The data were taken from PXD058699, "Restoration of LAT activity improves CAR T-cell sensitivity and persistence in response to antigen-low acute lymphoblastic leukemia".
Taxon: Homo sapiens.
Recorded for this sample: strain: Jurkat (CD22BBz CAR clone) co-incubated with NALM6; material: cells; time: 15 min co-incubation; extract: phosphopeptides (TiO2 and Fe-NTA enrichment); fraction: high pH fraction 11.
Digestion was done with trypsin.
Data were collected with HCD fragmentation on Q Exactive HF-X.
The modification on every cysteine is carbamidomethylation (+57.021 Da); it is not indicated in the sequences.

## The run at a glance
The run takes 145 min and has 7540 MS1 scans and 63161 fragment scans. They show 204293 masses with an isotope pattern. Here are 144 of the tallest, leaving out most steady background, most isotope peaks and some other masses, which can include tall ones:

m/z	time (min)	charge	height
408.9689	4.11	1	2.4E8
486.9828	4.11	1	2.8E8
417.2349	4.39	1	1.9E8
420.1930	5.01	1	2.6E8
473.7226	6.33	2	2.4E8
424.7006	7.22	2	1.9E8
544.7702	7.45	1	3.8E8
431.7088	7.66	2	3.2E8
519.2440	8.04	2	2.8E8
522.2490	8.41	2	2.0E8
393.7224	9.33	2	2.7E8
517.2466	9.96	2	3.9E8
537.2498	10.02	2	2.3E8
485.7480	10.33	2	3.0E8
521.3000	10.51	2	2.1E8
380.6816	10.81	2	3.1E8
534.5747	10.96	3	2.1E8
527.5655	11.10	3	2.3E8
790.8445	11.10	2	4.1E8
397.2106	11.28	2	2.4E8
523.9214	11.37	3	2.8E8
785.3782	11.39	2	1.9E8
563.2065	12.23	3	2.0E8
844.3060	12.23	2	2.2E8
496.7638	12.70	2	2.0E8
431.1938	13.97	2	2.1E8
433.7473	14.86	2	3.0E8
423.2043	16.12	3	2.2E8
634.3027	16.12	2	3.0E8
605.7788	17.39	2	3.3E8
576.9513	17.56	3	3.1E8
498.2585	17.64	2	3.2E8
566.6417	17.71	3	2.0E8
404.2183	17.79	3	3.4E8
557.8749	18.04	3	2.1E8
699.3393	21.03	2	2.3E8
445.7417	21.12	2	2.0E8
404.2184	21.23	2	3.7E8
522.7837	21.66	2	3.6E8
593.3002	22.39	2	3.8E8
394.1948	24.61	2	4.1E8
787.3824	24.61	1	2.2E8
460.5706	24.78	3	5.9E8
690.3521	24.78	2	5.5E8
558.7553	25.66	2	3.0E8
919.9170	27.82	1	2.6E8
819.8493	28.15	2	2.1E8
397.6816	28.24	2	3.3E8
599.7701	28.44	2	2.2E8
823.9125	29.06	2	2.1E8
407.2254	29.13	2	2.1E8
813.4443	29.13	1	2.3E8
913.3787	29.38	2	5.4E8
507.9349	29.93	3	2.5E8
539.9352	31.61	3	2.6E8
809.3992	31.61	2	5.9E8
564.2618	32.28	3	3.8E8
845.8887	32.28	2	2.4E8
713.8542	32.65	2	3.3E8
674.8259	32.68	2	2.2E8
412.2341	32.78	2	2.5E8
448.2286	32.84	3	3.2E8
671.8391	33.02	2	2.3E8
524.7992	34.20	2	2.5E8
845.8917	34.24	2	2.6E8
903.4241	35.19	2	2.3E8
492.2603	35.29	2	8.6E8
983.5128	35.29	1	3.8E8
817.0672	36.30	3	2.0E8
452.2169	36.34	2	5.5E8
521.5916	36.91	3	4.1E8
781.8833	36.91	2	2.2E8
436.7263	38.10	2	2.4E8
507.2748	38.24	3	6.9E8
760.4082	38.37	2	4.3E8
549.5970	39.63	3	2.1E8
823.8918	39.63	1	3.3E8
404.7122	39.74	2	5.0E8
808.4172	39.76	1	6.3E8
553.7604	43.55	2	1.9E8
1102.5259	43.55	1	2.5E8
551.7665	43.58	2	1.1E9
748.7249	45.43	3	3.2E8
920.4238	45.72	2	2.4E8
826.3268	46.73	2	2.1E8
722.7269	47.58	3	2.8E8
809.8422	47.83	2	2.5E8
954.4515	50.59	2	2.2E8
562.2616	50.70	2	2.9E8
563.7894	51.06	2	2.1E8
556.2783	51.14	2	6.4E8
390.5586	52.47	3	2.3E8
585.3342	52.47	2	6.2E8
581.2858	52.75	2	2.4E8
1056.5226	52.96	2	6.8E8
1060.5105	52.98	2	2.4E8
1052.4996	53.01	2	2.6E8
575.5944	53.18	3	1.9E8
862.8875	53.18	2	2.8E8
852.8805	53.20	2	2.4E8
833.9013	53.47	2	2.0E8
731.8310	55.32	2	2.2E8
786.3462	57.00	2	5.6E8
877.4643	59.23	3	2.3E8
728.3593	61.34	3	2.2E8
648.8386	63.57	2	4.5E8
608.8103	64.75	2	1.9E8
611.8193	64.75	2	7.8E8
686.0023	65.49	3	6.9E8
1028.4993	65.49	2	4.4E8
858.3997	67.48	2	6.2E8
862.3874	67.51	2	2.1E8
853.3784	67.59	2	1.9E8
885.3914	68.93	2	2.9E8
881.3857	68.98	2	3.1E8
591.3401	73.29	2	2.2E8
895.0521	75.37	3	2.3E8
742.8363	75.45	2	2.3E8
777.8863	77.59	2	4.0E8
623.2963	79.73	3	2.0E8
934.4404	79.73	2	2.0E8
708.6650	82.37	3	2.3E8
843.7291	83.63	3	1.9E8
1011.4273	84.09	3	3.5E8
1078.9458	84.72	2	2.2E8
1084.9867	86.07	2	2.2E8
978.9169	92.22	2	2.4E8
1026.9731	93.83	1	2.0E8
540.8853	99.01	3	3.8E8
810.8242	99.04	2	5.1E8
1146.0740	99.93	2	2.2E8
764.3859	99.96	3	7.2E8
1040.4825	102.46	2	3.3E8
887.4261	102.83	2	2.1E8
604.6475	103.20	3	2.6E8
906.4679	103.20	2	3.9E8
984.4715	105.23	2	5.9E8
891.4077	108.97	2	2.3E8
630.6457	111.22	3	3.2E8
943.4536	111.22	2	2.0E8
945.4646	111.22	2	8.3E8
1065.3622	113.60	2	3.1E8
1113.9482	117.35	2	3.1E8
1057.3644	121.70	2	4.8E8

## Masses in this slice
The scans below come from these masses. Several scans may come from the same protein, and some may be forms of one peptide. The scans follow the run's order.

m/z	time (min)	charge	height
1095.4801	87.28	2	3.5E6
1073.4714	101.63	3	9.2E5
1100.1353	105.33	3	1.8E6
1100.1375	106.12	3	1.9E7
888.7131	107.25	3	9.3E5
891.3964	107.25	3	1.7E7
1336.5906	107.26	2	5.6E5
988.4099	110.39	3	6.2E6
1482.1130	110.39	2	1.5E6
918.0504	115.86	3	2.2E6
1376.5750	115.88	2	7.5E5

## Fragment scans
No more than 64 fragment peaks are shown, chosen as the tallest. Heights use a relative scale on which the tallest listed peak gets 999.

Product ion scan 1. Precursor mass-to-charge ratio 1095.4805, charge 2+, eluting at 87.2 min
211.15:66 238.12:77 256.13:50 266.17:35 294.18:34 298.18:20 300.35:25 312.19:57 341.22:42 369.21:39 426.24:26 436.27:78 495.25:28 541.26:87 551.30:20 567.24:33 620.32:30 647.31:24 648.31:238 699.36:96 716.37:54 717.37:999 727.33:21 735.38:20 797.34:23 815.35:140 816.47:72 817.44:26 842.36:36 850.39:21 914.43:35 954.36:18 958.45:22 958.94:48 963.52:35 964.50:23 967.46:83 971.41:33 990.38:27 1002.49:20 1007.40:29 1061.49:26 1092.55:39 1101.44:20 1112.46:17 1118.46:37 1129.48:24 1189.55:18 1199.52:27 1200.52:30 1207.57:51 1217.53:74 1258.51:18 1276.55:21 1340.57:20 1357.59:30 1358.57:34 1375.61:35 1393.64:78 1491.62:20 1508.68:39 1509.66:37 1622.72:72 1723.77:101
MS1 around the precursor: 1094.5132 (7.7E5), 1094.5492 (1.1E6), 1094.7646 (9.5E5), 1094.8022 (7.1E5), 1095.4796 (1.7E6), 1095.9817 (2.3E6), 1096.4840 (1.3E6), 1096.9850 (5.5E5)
What each peak is: 266.17 (y2), 436.27 (y4), 551.30 (y5), 815.35 (y7), 914.43 (y8), 1061.49 (y9), 1491.62 (y13), 256.13 (b3), 369.21 (b4), 1129.48 (b11), 1276.55 (b12), 1375.61 (b13), 620.32 (y6-H3PO4), 717.37 (y7-H3PO4), 797.34 (y7-H2O), 963.52 (y9-H3PO4), 1092.55 (y10-H3PO4), 1207.57 (y11-H3PO4), 1393.64 (y13-H3PO4), 1508.68 (y14-H3PO4), 1622.72 (y15-H3PO4), 1723.77 (y16-H3PO4), 967.46 (y18-H3PO4 2+), 238.12 (b3-H2O), 1112.46 (b11-NH3), 1258.51 (b12-H2O), 1357.59 (b13-H2O), 1358.57 (b13-NH3), 341.22 (a4), 211.15 (int PI), 294.18 (int PIT-H2O), 298.18 (int SPI), 312.19 (int PIT), 426.24 (int PITN), 541.26 (int PITND)
Call: ASPITNDGEDEFVPS(+79.97)DGLDK(+4.03)
Posterior probability: 99%
Protein: DNA topoisomerase 2-beta (TOP2B, Q02880)

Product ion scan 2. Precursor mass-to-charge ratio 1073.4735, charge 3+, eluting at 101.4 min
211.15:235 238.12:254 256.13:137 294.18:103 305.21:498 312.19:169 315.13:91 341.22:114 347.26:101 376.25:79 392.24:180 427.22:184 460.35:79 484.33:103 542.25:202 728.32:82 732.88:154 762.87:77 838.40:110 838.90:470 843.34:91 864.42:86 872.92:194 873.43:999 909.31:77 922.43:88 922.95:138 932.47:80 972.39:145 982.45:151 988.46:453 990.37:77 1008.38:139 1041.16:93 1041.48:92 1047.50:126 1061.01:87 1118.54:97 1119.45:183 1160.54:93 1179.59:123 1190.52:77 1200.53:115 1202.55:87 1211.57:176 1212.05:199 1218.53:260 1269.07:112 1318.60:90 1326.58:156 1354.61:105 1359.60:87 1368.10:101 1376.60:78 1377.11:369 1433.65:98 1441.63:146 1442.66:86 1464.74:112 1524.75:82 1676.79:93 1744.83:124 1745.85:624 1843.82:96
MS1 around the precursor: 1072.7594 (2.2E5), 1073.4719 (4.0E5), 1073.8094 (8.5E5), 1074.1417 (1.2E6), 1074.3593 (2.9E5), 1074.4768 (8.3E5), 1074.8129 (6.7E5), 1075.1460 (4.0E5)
Relative to scan 1, the neutral mass is about 1028.45 Da heavier. Recurring here: scan 1's b3. Moved by the same mass: scan 1's y4 to 1464.74 (y13 here), y7 to 1843.82 (y16 here).
What each peak is: 305.21 (y3), 392.24 (y4), 932.47 (y8), 1047.50 (y9), 1464.74 (y13), 732.88 (y13 2+), 1843.82 (y16), 922.43 (y16 2+), 256.13 (b3), 1745.85 (y16-H3PO4), 873.43 (y16-H3PO4 2+), 1061.01 (y19-H3PO4 2+), 1118.54 (y20-H3PO4 2+), 1211.57 (y22-H3PO4 2+), 1269.07 (y23-H3PO4 2+), 238.12 (b3-H2O), 294.18 (int PIT-H2O), 312.19 (int PIT)
Call: ASPITNDGEDEFVPS(+79.97)DGLDK(+4.03)DEYTFSPGK(+4.03)
Posterior probability: 90%
Protein: DNA topoisomerase 2-beta (TOP2B, Q02880)

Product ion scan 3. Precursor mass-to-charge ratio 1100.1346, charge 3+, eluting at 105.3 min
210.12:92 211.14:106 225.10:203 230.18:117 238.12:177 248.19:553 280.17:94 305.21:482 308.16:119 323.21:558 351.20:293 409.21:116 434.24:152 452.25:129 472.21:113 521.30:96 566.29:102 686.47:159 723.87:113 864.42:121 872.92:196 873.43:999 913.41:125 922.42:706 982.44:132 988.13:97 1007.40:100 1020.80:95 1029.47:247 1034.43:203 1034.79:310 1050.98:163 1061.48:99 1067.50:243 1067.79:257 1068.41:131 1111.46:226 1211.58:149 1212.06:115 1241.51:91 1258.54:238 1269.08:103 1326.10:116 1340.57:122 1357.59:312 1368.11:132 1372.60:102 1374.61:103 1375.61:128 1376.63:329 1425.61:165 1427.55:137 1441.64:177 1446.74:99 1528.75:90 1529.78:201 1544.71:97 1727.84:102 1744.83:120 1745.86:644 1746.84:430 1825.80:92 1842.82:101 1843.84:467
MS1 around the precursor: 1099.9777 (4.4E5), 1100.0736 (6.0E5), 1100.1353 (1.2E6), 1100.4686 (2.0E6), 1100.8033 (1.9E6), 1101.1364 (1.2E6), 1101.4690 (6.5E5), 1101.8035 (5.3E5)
Against scan 2, this peptide measures about 79.98 Da heavier. Shared peaks include scan 2's y3, y16 and y16 2+. Shifted by that mass: that scan's y13 to 1544.71.
What each peak is: 305.21 (y3), 472.21 (y4), 1374.61 (y11), 1544.71 (y13), 1843.84 (y16), 922.42 (y16 2+), 1425.61 (y25 2+), 1020.80 (y27 3+), 1340.57 (b24 2+), 521.30 (y5-H3PO4), 1446.74 (y13-H3PO4), 723.87 (y13-H3PO4 2+), 1745.86 (y16-H3PO4), 1825.80 (y16-H2O), 873.43 (y16-H3PO4 2+), 913.41 (y16-H2O 2+), 1269.08 (y23-H3PO4 2+), 1326.10 (y24-H3PO4 2+), 1376.63 (y25-H3PO4 2+), 238.12 (b3-H3PO4), 351.20 (b4-H3PO4), 452.25 (b5-H3PO4), 566.29 (b6-H3PO4), 1111.46 (b11-H3PO4), 1357.59 (b13-H3PO4), 211.14 (int PI), 1375.61 (y11 M+1)
Call: AS(+79.97)PITNDGEDEFVPSDGLDK(+4.03)DEYTFS(+79.97)PGK(+4.03)
Posterior probability: 98%
Protein: DNA topoisomerase 2-beta (TOP2B, Q02880)

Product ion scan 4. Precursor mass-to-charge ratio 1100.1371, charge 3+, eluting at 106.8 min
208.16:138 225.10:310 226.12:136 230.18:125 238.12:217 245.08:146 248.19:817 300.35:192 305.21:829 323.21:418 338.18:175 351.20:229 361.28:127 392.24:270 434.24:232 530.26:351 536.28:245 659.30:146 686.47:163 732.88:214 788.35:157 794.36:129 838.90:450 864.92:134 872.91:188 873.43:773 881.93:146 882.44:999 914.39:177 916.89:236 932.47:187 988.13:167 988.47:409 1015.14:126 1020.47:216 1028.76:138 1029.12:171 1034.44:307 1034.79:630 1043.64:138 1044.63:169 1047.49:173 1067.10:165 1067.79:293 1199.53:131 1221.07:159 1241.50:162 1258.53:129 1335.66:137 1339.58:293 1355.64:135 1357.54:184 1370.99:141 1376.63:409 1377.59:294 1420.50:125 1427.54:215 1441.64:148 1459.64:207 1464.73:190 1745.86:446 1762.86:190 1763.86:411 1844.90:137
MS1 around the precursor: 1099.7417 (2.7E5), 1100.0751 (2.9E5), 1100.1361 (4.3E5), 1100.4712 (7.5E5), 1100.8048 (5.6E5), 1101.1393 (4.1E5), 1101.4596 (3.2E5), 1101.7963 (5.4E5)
Relative to scan 2, the neutral mass is about 79.99 Da heavier. The peaks in common include that scan's y3, y4, y8, y9 and y13 2+.
What each peak is: 208.16 (y2), 305.21 (y3), 392.24 (y4), 932.47 (y8), 1047.49 (y9), 732.88 (y13 2+), 1763.86 (y16), 882.44 (y16 2+), 1745.86 (y16-H2O), 873.43 (y16-H2O 2+), 1376.63 (y25-H3PO4 2+), 238.12 (b3-H3PO4), 351.20 (b4-H3PO4)
Call: AS(+79.97)PIT(+79.97)NDGEDEFVPSDGLDK(+4.03)DEYTFSPGK(+4.03)
Posterior probability: 55%
Other candidates: AS(+79.97)PITNDGEDEFVPS(+79.97)DGLDK(+4.03)DEYTFSPGK(+4.03), probability 35%
Localization is not certain.
Protein: DNA topoisomerase 2-beta (TOP2B, Q02880)

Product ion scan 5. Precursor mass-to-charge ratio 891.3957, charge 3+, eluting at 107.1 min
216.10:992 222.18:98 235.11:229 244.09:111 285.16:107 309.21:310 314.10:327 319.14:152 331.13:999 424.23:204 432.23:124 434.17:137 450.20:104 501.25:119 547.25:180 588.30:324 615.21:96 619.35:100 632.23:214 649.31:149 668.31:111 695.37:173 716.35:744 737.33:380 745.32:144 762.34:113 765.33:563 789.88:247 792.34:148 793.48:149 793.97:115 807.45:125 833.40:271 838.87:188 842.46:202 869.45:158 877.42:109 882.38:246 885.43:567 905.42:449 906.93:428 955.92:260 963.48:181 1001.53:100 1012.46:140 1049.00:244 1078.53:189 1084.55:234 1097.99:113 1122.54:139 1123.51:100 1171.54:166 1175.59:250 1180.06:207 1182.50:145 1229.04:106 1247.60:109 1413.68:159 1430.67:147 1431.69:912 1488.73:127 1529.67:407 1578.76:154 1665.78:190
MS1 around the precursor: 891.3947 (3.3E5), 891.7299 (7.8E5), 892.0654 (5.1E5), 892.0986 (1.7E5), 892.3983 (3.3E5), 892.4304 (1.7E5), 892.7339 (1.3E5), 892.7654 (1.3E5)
What each peak is: 222.18 (y2), 309.21 (y3), 424.23 (y4), 668.31 (y6), 1182.50 (y10), 1529.67 (y13), 765.33 (y13 2+), 838.87 (y14 2+), 882.38 (y15 2+), 955.92 (y16 2+), 1012.46 (y17 2+), 1097.99 (y19 2+), 1171.54 (y20 2+), 1229.04 (y21 2+), 216.10 (b2), 331.13 (b3), 762.34 (b7), 737.33 (y7-H3PO4), 869.45 (y8-H3PO4), 1084.55 (y10-H3PO4), 1247.60 (y11-H3PO4), 1431.69 (y13-H3PO4), 716.35 (y13-H3PO4 2+), 1578.76 (y14-H3PO4), 789.88 (y14-H3PO4 2+), 1665.78 (y15-H3PO4), 833.40 (y15-H3PO4 2+), 906.93 (y16-H3PO4 2+), 963.48 (y17-H3PO4 2+), 1049.00 (y19-H3PO4 2+), 1122.54 (y20-H3PO4 2+), 1180.06 (y21-H3PO4 2+), 314.10 (b3-NH3), 632.23 (b6-NH3), 745.32 (b7-NH3), 235.11 (int FS), 244.09 (int QD), 285.16 (int GNL), 319.14 (int FGN), 432.23 (int FGNL), 434.17 (int DFGN), 695.37 (int PSYSQK(+4.03))
Call: SQDFGNLFSFPSYSQK(+4.03)S(+79.97)EDDSAK(+4.03)
Posterior probability: 99%
Protein: DNA topoisomerase 2-beta (TOP2B, Q02880)

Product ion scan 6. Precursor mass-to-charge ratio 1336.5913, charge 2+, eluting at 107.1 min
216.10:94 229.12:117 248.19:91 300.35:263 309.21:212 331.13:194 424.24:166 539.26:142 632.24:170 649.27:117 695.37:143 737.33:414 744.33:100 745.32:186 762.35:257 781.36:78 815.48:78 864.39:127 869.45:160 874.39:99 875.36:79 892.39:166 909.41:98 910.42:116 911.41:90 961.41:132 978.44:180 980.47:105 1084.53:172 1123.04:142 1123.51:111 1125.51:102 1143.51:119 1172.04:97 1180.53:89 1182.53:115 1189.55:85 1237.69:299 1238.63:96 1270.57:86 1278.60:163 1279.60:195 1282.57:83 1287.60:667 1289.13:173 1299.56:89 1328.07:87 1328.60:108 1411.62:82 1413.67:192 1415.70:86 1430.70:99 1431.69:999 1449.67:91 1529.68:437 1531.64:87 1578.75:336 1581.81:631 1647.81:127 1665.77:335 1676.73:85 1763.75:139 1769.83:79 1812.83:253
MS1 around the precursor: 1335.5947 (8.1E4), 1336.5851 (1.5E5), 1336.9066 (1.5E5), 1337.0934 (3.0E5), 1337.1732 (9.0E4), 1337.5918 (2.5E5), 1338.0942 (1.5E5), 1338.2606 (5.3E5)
Same neutral mass as scan 5, in a different charge state and at about the same time. Shared peaks include that scan's b2, b3, b7, y3, y4 and y13.
What each peak is: 309.21 (y3), 424.24 (y4), 539.26 (y5), 1182.53 (y10), 1529.68 (y13), 1676.73 (y14), 1763.75 (y15), 216.10 (b2), 331.13 (b3), 762.35 (b7), 909.41 (b8), 1143.51 (b10), 737.33 (y7-H3PO4), 869.45 (y8-H3PO4), 1084.53 (y10-H3PO4), 1431.69 (y13-H3PO4), 1578.75 (y14-H3PO4), 1665.77 (y15-H3PO4), 632.24 (b6-NH3), 744.33 (b7-H2O), 745.32 (b7-NH3), 892.39 (b8-NH3), 978.44 (b9-H2O), 1125.51 (b10-H2O), 1287.60 (p-H3PO4 2+), 1328.07 (p-NH3 2+), 695.37 (int PSYSQK(+4.03))
Call: SQDFGNLFSFPSYSQK(+4.03)S(+79.97)EDDSAK(+4.03)
Posterior probability: 99%
Protein: DNA topoisomerase 2-beta (TOP2B, Q02880)

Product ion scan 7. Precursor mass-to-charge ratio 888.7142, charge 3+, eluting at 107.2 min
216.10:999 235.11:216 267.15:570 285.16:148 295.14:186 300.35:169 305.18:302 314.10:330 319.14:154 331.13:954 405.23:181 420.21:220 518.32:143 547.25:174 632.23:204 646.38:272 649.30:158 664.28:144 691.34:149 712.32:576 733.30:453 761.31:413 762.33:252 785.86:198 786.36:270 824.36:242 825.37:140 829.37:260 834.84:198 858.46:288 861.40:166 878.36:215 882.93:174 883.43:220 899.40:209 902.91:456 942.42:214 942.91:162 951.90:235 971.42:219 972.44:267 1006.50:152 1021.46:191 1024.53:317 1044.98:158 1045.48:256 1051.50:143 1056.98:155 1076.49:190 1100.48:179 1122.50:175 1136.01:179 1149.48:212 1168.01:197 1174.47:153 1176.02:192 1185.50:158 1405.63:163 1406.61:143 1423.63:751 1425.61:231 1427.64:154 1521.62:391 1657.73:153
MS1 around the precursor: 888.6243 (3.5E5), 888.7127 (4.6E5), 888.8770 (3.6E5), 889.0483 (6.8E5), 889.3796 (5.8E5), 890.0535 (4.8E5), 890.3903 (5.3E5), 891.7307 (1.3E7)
Relative to scan 5, this peptide measures about 8.04 Da lighter. The peaks in common include that scan's b2, b3 and b7. Moved by the same mass, divided by the ion's charge: scan 5's y10 to 1174.47, y13 to 1521.62, y13 2+ to 761.31, y14 2+ to 834.84, y15 2+ to 878.36.
What each peak is: 305.18 (y3), 420.21 (y4), 664.28 (y6), 1174.47 (y10), 1521.62 (y13), 761.31 (y13 2+), 834.84 (y14 2+), 878.36 (y15 2+), 951.90 (y16 2+), 216.10 (b2), 331.13 (b3), 762.33 (b7), 733.30 (y7-H3PO4), 861.40 (y8-H3PO4), 1076.49 (y10-H3PO4), 1423.63 (y13-H3PO4), 712.32 (y13-H3PO4 2+), 785.86 (y14-H3PO4 2+), 1657.73 (y15-H3PO4), 829.37 (y15-H3PO4 2+), 902.91 (y16-H3PO4 2+), 1044.98 (y19-H3PO4 2+), 1176.02 (y21-H3PO4 2+), 314.10 (b3-NH3), 632.23 (b6-NH3), 235.11 (int FS), 285.16 (int GNL), 319.14 (int FGN), 691.34 (int PSYSQK), 1045.48 (y19-H3PO4 2+ M+1)
Call: SQDFGNLFSFPSYSQKS(+79.97)EDDSAK
Posterior probability: 99%
Protein: DNA topoisomerase 2-beta (TOP2B, Q02880)

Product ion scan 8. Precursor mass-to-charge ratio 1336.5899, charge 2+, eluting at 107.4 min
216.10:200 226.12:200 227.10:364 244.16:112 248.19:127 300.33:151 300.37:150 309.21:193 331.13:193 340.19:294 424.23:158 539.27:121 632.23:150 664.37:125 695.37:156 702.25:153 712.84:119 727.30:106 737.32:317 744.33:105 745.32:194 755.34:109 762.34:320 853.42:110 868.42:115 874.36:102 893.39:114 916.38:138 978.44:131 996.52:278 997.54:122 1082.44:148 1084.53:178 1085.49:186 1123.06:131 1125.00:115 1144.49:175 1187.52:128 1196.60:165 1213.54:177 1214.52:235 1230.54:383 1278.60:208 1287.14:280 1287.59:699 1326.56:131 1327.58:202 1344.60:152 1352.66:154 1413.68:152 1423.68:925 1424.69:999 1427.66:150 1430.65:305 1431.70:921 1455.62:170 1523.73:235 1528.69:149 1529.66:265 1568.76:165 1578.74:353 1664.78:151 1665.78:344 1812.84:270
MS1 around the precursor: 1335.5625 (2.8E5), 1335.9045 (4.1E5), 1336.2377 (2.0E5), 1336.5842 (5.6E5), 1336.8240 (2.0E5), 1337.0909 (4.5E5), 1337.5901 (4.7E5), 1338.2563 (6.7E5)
The same neutral mass as scan 5, in a different charge state and at about the same time. Recurring here: scan 5's b2, b3, b7, y3, y4 and y13.
What each peak is: 309.21 (y3), 424.23 (y4), 539.27 (y5), 1529.66 (y13), 216.10 (b2), 331.13 (b3), 762.34 (b7), 1327.58 (b12), 737.32 (y7-H3PO4), 1084.53 (y10-H3PO4), 1431.70 (y13-H3PO4), 1578.74 (y14-H3PO4), 1665.78 (y15-H3PO4), 1812.84 (y16-H3PO4), 632.23 (b6-NH3), 744.33 (b7-H2O), 745.32 (b7-NH3), 978.44 (b9-H2O), 1287.59 (p-H3PO4 2+), 695.37 (int PSYSQK(+4.03))
Call: SQDFGNLFSFPSYSQK(+4.03)S(+79.97)EDDSAK(+4.03)
Posterior probability: 60%
Other candidates: SQDFGNLFSFPSYS(+79.97)QK(+4.03)SEDDSAK(+4.03), probability 35%
Localization is not certain.
Protein: DNA topoisomerase 2-beta (TOP2B, Q02880)

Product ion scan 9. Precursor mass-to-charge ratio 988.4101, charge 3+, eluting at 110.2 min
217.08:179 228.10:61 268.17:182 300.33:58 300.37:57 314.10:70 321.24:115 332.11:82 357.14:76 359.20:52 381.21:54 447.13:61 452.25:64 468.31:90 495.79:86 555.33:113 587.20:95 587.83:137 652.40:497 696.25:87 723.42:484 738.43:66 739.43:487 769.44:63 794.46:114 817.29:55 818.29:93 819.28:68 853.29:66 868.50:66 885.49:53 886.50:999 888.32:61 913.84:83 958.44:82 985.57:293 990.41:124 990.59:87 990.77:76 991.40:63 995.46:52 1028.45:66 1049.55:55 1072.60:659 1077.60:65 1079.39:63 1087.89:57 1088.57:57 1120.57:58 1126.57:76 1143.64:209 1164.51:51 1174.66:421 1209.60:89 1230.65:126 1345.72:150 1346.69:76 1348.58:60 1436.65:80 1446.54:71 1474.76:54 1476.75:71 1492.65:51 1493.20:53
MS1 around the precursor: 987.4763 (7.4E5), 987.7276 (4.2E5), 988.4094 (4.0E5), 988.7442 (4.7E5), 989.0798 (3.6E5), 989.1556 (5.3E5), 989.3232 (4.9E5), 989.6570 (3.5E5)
What each peak is: 321.24 (y3), 468.31 (y4), 652.40 (y6), 739.43 (y7), 886.50 (y8), 985.57 (y9), 1072.60 (y10), 1143.64 (y11), 1230.65 (y12), 1345.72 (y13), 1474.76 (y14), 217.08 (b2), 332.11 (b3), 447.13 (b4), 817.29 (b7), 1079.39 (b9), 868.50 (y8-H2O), 991.40 (y18-H2O 2+), 1126.57 (y21-H3PO4 2+), 314.10 (b3-H2O), 587.20 (b6-H3PO4), 696.25 (b12-H3PO4 2+), 818.29 (b14-H3PO4 2+)
Call: SEDDS(+79.97)AK(+4.03)FDS(+79.97)NEEDSASVFSPSFGLK(+4.03)
Posterior probability: 99%
Protein: DNA topoisomerase 2-beta (TOP2B, Q02880)

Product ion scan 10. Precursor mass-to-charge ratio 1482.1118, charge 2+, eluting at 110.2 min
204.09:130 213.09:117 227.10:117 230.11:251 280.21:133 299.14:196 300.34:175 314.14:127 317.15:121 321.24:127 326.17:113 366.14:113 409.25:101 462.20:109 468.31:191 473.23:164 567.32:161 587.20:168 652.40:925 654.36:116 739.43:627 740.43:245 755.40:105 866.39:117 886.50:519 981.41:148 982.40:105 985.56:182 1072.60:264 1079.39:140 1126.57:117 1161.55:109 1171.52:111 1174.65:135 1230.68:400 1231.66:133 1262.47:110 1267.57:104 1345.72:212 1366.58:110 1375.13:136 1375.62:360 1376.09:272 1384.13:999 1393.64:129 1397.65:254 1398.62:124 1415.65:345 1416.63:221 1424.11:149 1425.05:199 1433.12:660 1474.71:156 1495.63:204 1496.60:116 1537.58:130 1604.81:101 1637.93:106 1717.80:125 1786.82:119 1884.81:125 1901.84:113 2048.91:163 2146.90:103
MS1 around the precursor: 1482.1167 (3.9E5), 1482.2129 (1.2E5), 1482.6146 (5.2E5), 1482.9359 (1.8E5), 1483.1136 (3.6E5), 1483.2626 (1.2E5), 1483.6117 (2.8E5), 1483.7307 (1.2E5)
Same neutral mass as scan 9, at another charge and at about the same time. A modification may sit on another residue here, which would move the fragments between the two sites. Recurring here: scan 9's y4, y6, y7, y8, y9, y10, y12 and y13.
What each peak is: 321.24 (y3), 468.31 (y4), 652.40 (y6), 739.43 (y7), 886.50 (y8), 985.56 (y9), 1072.60 (y10), 1230.68 (y12), 1345.72 (y13), 1474.71 (y14), 1717.80 (y16), 1884.81 (y17), 2146.90 (y19), 1398.62 (y25 2+), 1079.39 (b9), 1786.82 (y17-H3PO4), 1901.84 (y18-H3PO4), 2048.91 (y19-H3PO4), 1126.57 (y21-H3PO4 2+), 1267.57 (y23-H2O 2+), 587.20 (b6-H3PO4), 866.39 (b8-H3PO4), 981.41 (b9-H3PO4), 1262.47 (b11-H3PO4), 1433.12 (p-H3PO4 2+)
Call: S(+79.97)EDDSAK(+4.03)FDS(+79.97)NEEDSASVFSPSFGLK(+4.03)
Posterior probability: 60%
Other candidates: SEDDS(+79.97)AK(+4.03)FDS(+79.97)NEEDSASVFSPSFGLK(+4.03), probability 35%
Localization is not certain.
Protein: DNA topoisomerase 2-beta (TOP2B, Q02880)

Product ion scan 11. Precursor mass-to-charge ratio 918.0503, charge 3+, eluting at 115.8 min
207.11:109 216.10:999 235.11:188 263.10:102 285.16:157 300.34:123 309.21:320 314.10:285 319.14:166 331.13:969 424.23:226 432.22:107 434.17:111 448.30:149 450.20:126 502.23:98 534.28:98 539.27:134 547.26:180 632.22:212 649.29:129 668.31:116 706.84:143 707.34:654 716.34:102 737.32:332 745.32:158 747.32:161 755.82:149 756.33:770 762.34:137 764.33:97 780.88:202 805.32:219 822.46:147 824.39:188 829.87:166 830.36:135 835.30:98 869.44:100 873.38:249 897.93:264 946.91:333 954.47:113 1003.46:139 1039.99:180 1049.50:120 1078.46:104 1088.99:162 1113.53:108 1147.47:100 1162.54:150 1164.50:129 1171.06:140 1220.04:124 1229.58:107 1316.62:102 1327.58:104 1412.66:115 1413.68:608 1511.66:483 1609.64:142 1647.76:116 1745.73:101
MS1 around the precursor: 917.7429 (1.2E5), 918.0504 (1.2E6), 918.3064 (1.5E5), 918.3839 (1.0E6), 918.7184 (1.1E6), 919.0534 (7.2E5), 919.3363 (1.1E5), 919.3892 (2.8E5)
Compared with scan 6, the neutral mass is about 79.96 Da heavier. The peaks in common include that scan's b2, b3, b7, y3, y4 and y5. Moved by the same mass: that scan's y13 to 1609.64.
What each peak is: 309.21 (y3), 424.23 (y4), 539.27 (y5), 668.31 (y6), 835.30 (y7), 1609.64 (y13), 805.32 (y13 2+), 216.10 (b2), 331.13 (b3), 762.34 (b7), 1327.58 (b12), 737.32 (y7-H3PO4), 869.44 (y8-H3PO4), 1078.46 (y9-NH3), 1164.50 (y10-H3PO4), 1511.66 (y13-H3PO4), 756.33 (y13-H3PO4 2+), 829.87 (y14-H3PO4 2+), 1745.73 (y15-H3PO4), 873.38 (y15-H3PO4 2+), 946.91 (y16-H3PO4 2+), 1003.46 (y17-H3PO4 2+), 1088.99 (y19-H3PO4 2+), 1162.54 (y20-H3PO4 2+), 1220.04 (y21-H3PO4 2+), 314.10 (b3-NH3), 632.22 (b6-NH3), 745.32 (b7-NH3), 207.11 (int FS-CO), 235.11 (int FS), 263.10 (int DF), 285.16 (int GNL), 319.14 (int FGN), 432.22 (int FGNL), 434.17 (int DFGN)
Call: SQDFGNLFSFPSYS(+79.97)QK(+4.03)S(+79.97)EDDSAK(+4.03)
Posterior probability: 75%
Other candidates: SQDFGNLFSFPS(+79.97)YSQK(+4.03)S(+79.97)EDDSAK(+4.03), probability 20%
Localization is not certain.
Protein: DNA topoisomerase 2-beta (TOP2B, Q02880)

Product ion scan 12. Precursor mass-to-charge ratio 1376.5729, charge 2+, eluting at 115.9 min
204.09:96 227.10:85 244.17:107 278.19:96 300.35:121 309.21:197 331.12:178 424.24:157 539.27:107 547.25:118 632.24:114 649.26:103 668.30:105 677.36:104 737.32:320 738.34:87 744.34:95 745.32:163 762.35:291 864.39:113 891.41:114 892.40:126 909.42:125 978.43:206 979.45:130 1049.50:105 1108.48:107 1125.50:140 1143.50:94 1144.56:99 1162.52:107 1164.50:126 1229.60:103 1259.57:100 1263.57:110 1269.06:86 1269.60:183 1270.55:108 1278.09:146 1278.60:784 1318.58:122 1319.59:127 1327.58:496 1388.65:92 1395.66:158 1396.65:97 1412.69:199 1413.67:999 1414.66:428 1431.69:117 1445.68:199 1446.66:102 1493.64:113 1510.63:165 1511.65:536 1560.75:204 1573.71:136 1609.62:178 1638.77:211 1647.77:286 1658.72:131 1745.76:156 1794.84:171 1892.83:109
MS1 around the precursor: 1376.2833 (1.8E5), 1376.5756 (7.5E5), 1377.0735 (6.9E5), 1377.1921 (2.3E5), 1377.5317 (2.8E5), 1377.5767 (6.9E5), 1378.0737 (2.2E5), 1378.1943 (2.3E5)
Compared with scan 6, this peptide measures about 79.96 Da heavier. Shared peaks include scan 6's b3, b7, b8, b10, y3, y4 and y5. Shifted by that mass: that scan's y13 to 1609.62.
What each peak is: 309.21 (y3), 424.24 (y4), 539.27 (y5), 668.30 (y6), 1609.62 (y13), 331.12 (b3), 649.26 (b6), 762.35 (b7), 909.42 (b8), 1143.50 (b10), 1327.58 (b12), 737.32 (y7-H3PO4), 1164.50 (y10-H3PO4), 1511.65 (y13-H3PO4), 1658.72 (y14-H3PO4), 1745.76 (y15-H3PO4), 1892.83 (y16-H3PO4), 1162.52 (y20-H3PO4 2+), 632.24 (b6-NH3), 744.34 (b7-H2O), 745.32 (b7-NH3), 891.41 (b8-H2O), 892.40 (b8-NH3), 978.43 (b9-H2O), 1125.50 (b10-H2O)
Call: SQDFGNLFSFPSYS(+79.97)QK(+4.03)S(+79.97)EDDSAK(+4.03)
Posterior probability: 90%
Other candidates: SQDFGNLFSFPS(+79.97)YSQK(+4.03)S(+79.97)EDDSAK(+4.03), probability 5%
Localization is not certain.
Protein: DNA topoisomerase 2-beta (TOP2B, Q02880)

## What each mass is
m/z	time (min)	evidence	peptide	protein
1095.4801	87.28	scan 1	ASPITNDGEDEFVPS(+79.97)DGLDK(+4.03)	TOP2B
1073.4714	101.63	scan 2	ASPITNDGEDEFVPS(+79.97)DGLDK(+4.03)DEYTFSPGK(+4.03)	TOP2B
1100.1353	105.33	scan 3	AS(+79.97)PITNDGEDEFVPSDGLDK(+4.03)DEYTFS(+79.97)PGK(+4.03)	TOP2B
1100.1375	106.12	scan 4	AS(+79.97)PIT(+79.97)NDGEDEFVPSDGLDK(+4.03)DEYTFSPGK(+4.03) (site uncertain)	TOP2B
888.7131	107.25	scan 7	SQDFGNLFSFPSYSQKS(+79.97)EDDSAK	TOP2B
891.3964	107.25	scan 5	SQDFGNLFSFPSYSQK(+4.03)S(+79.97)EDDSAK(+4.03)	TOP2B
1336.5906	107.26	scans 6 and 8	SQDFGNLFSFPSYSQK(+4.03)S(+79.97)EDDSAK(+4.03)	TOP2B
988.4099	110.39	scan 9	SEDDS(+79.97)AK(+4.03)FDS(+79.97)NEEDSASVFSPSFGLK(+4.03)	TOP2B
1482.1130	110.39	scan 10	S(+79.97)EDDSAK(+4.03)FDS(+79.97)NEEDSASVFSPSFGLK(+4.03) (site uncertain)	TOP2B
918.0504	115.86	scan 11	SQDFGNLFSFPSYS(+79.97)QK(+4.03)S(+79.97)EDDSAK(+4.03) (site uncertain)	TOP2B
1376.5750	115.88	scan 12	SQDFGNLFSFPSYS(+79.97)QK(+4.03)S(+79.97)EDDSAK(+4.03) (site uncertain)	TOP2B

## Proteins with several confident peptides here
- Scans 1, 2, 3, 4, 5, 6, 7, 8, 9, 10, 11 and 12: 4 peptides of DNA topoisomerase 2-beta (TOP2B, Q02880). These scans cover residues 1399-1427 and 1441-1482 of its 1626 residues.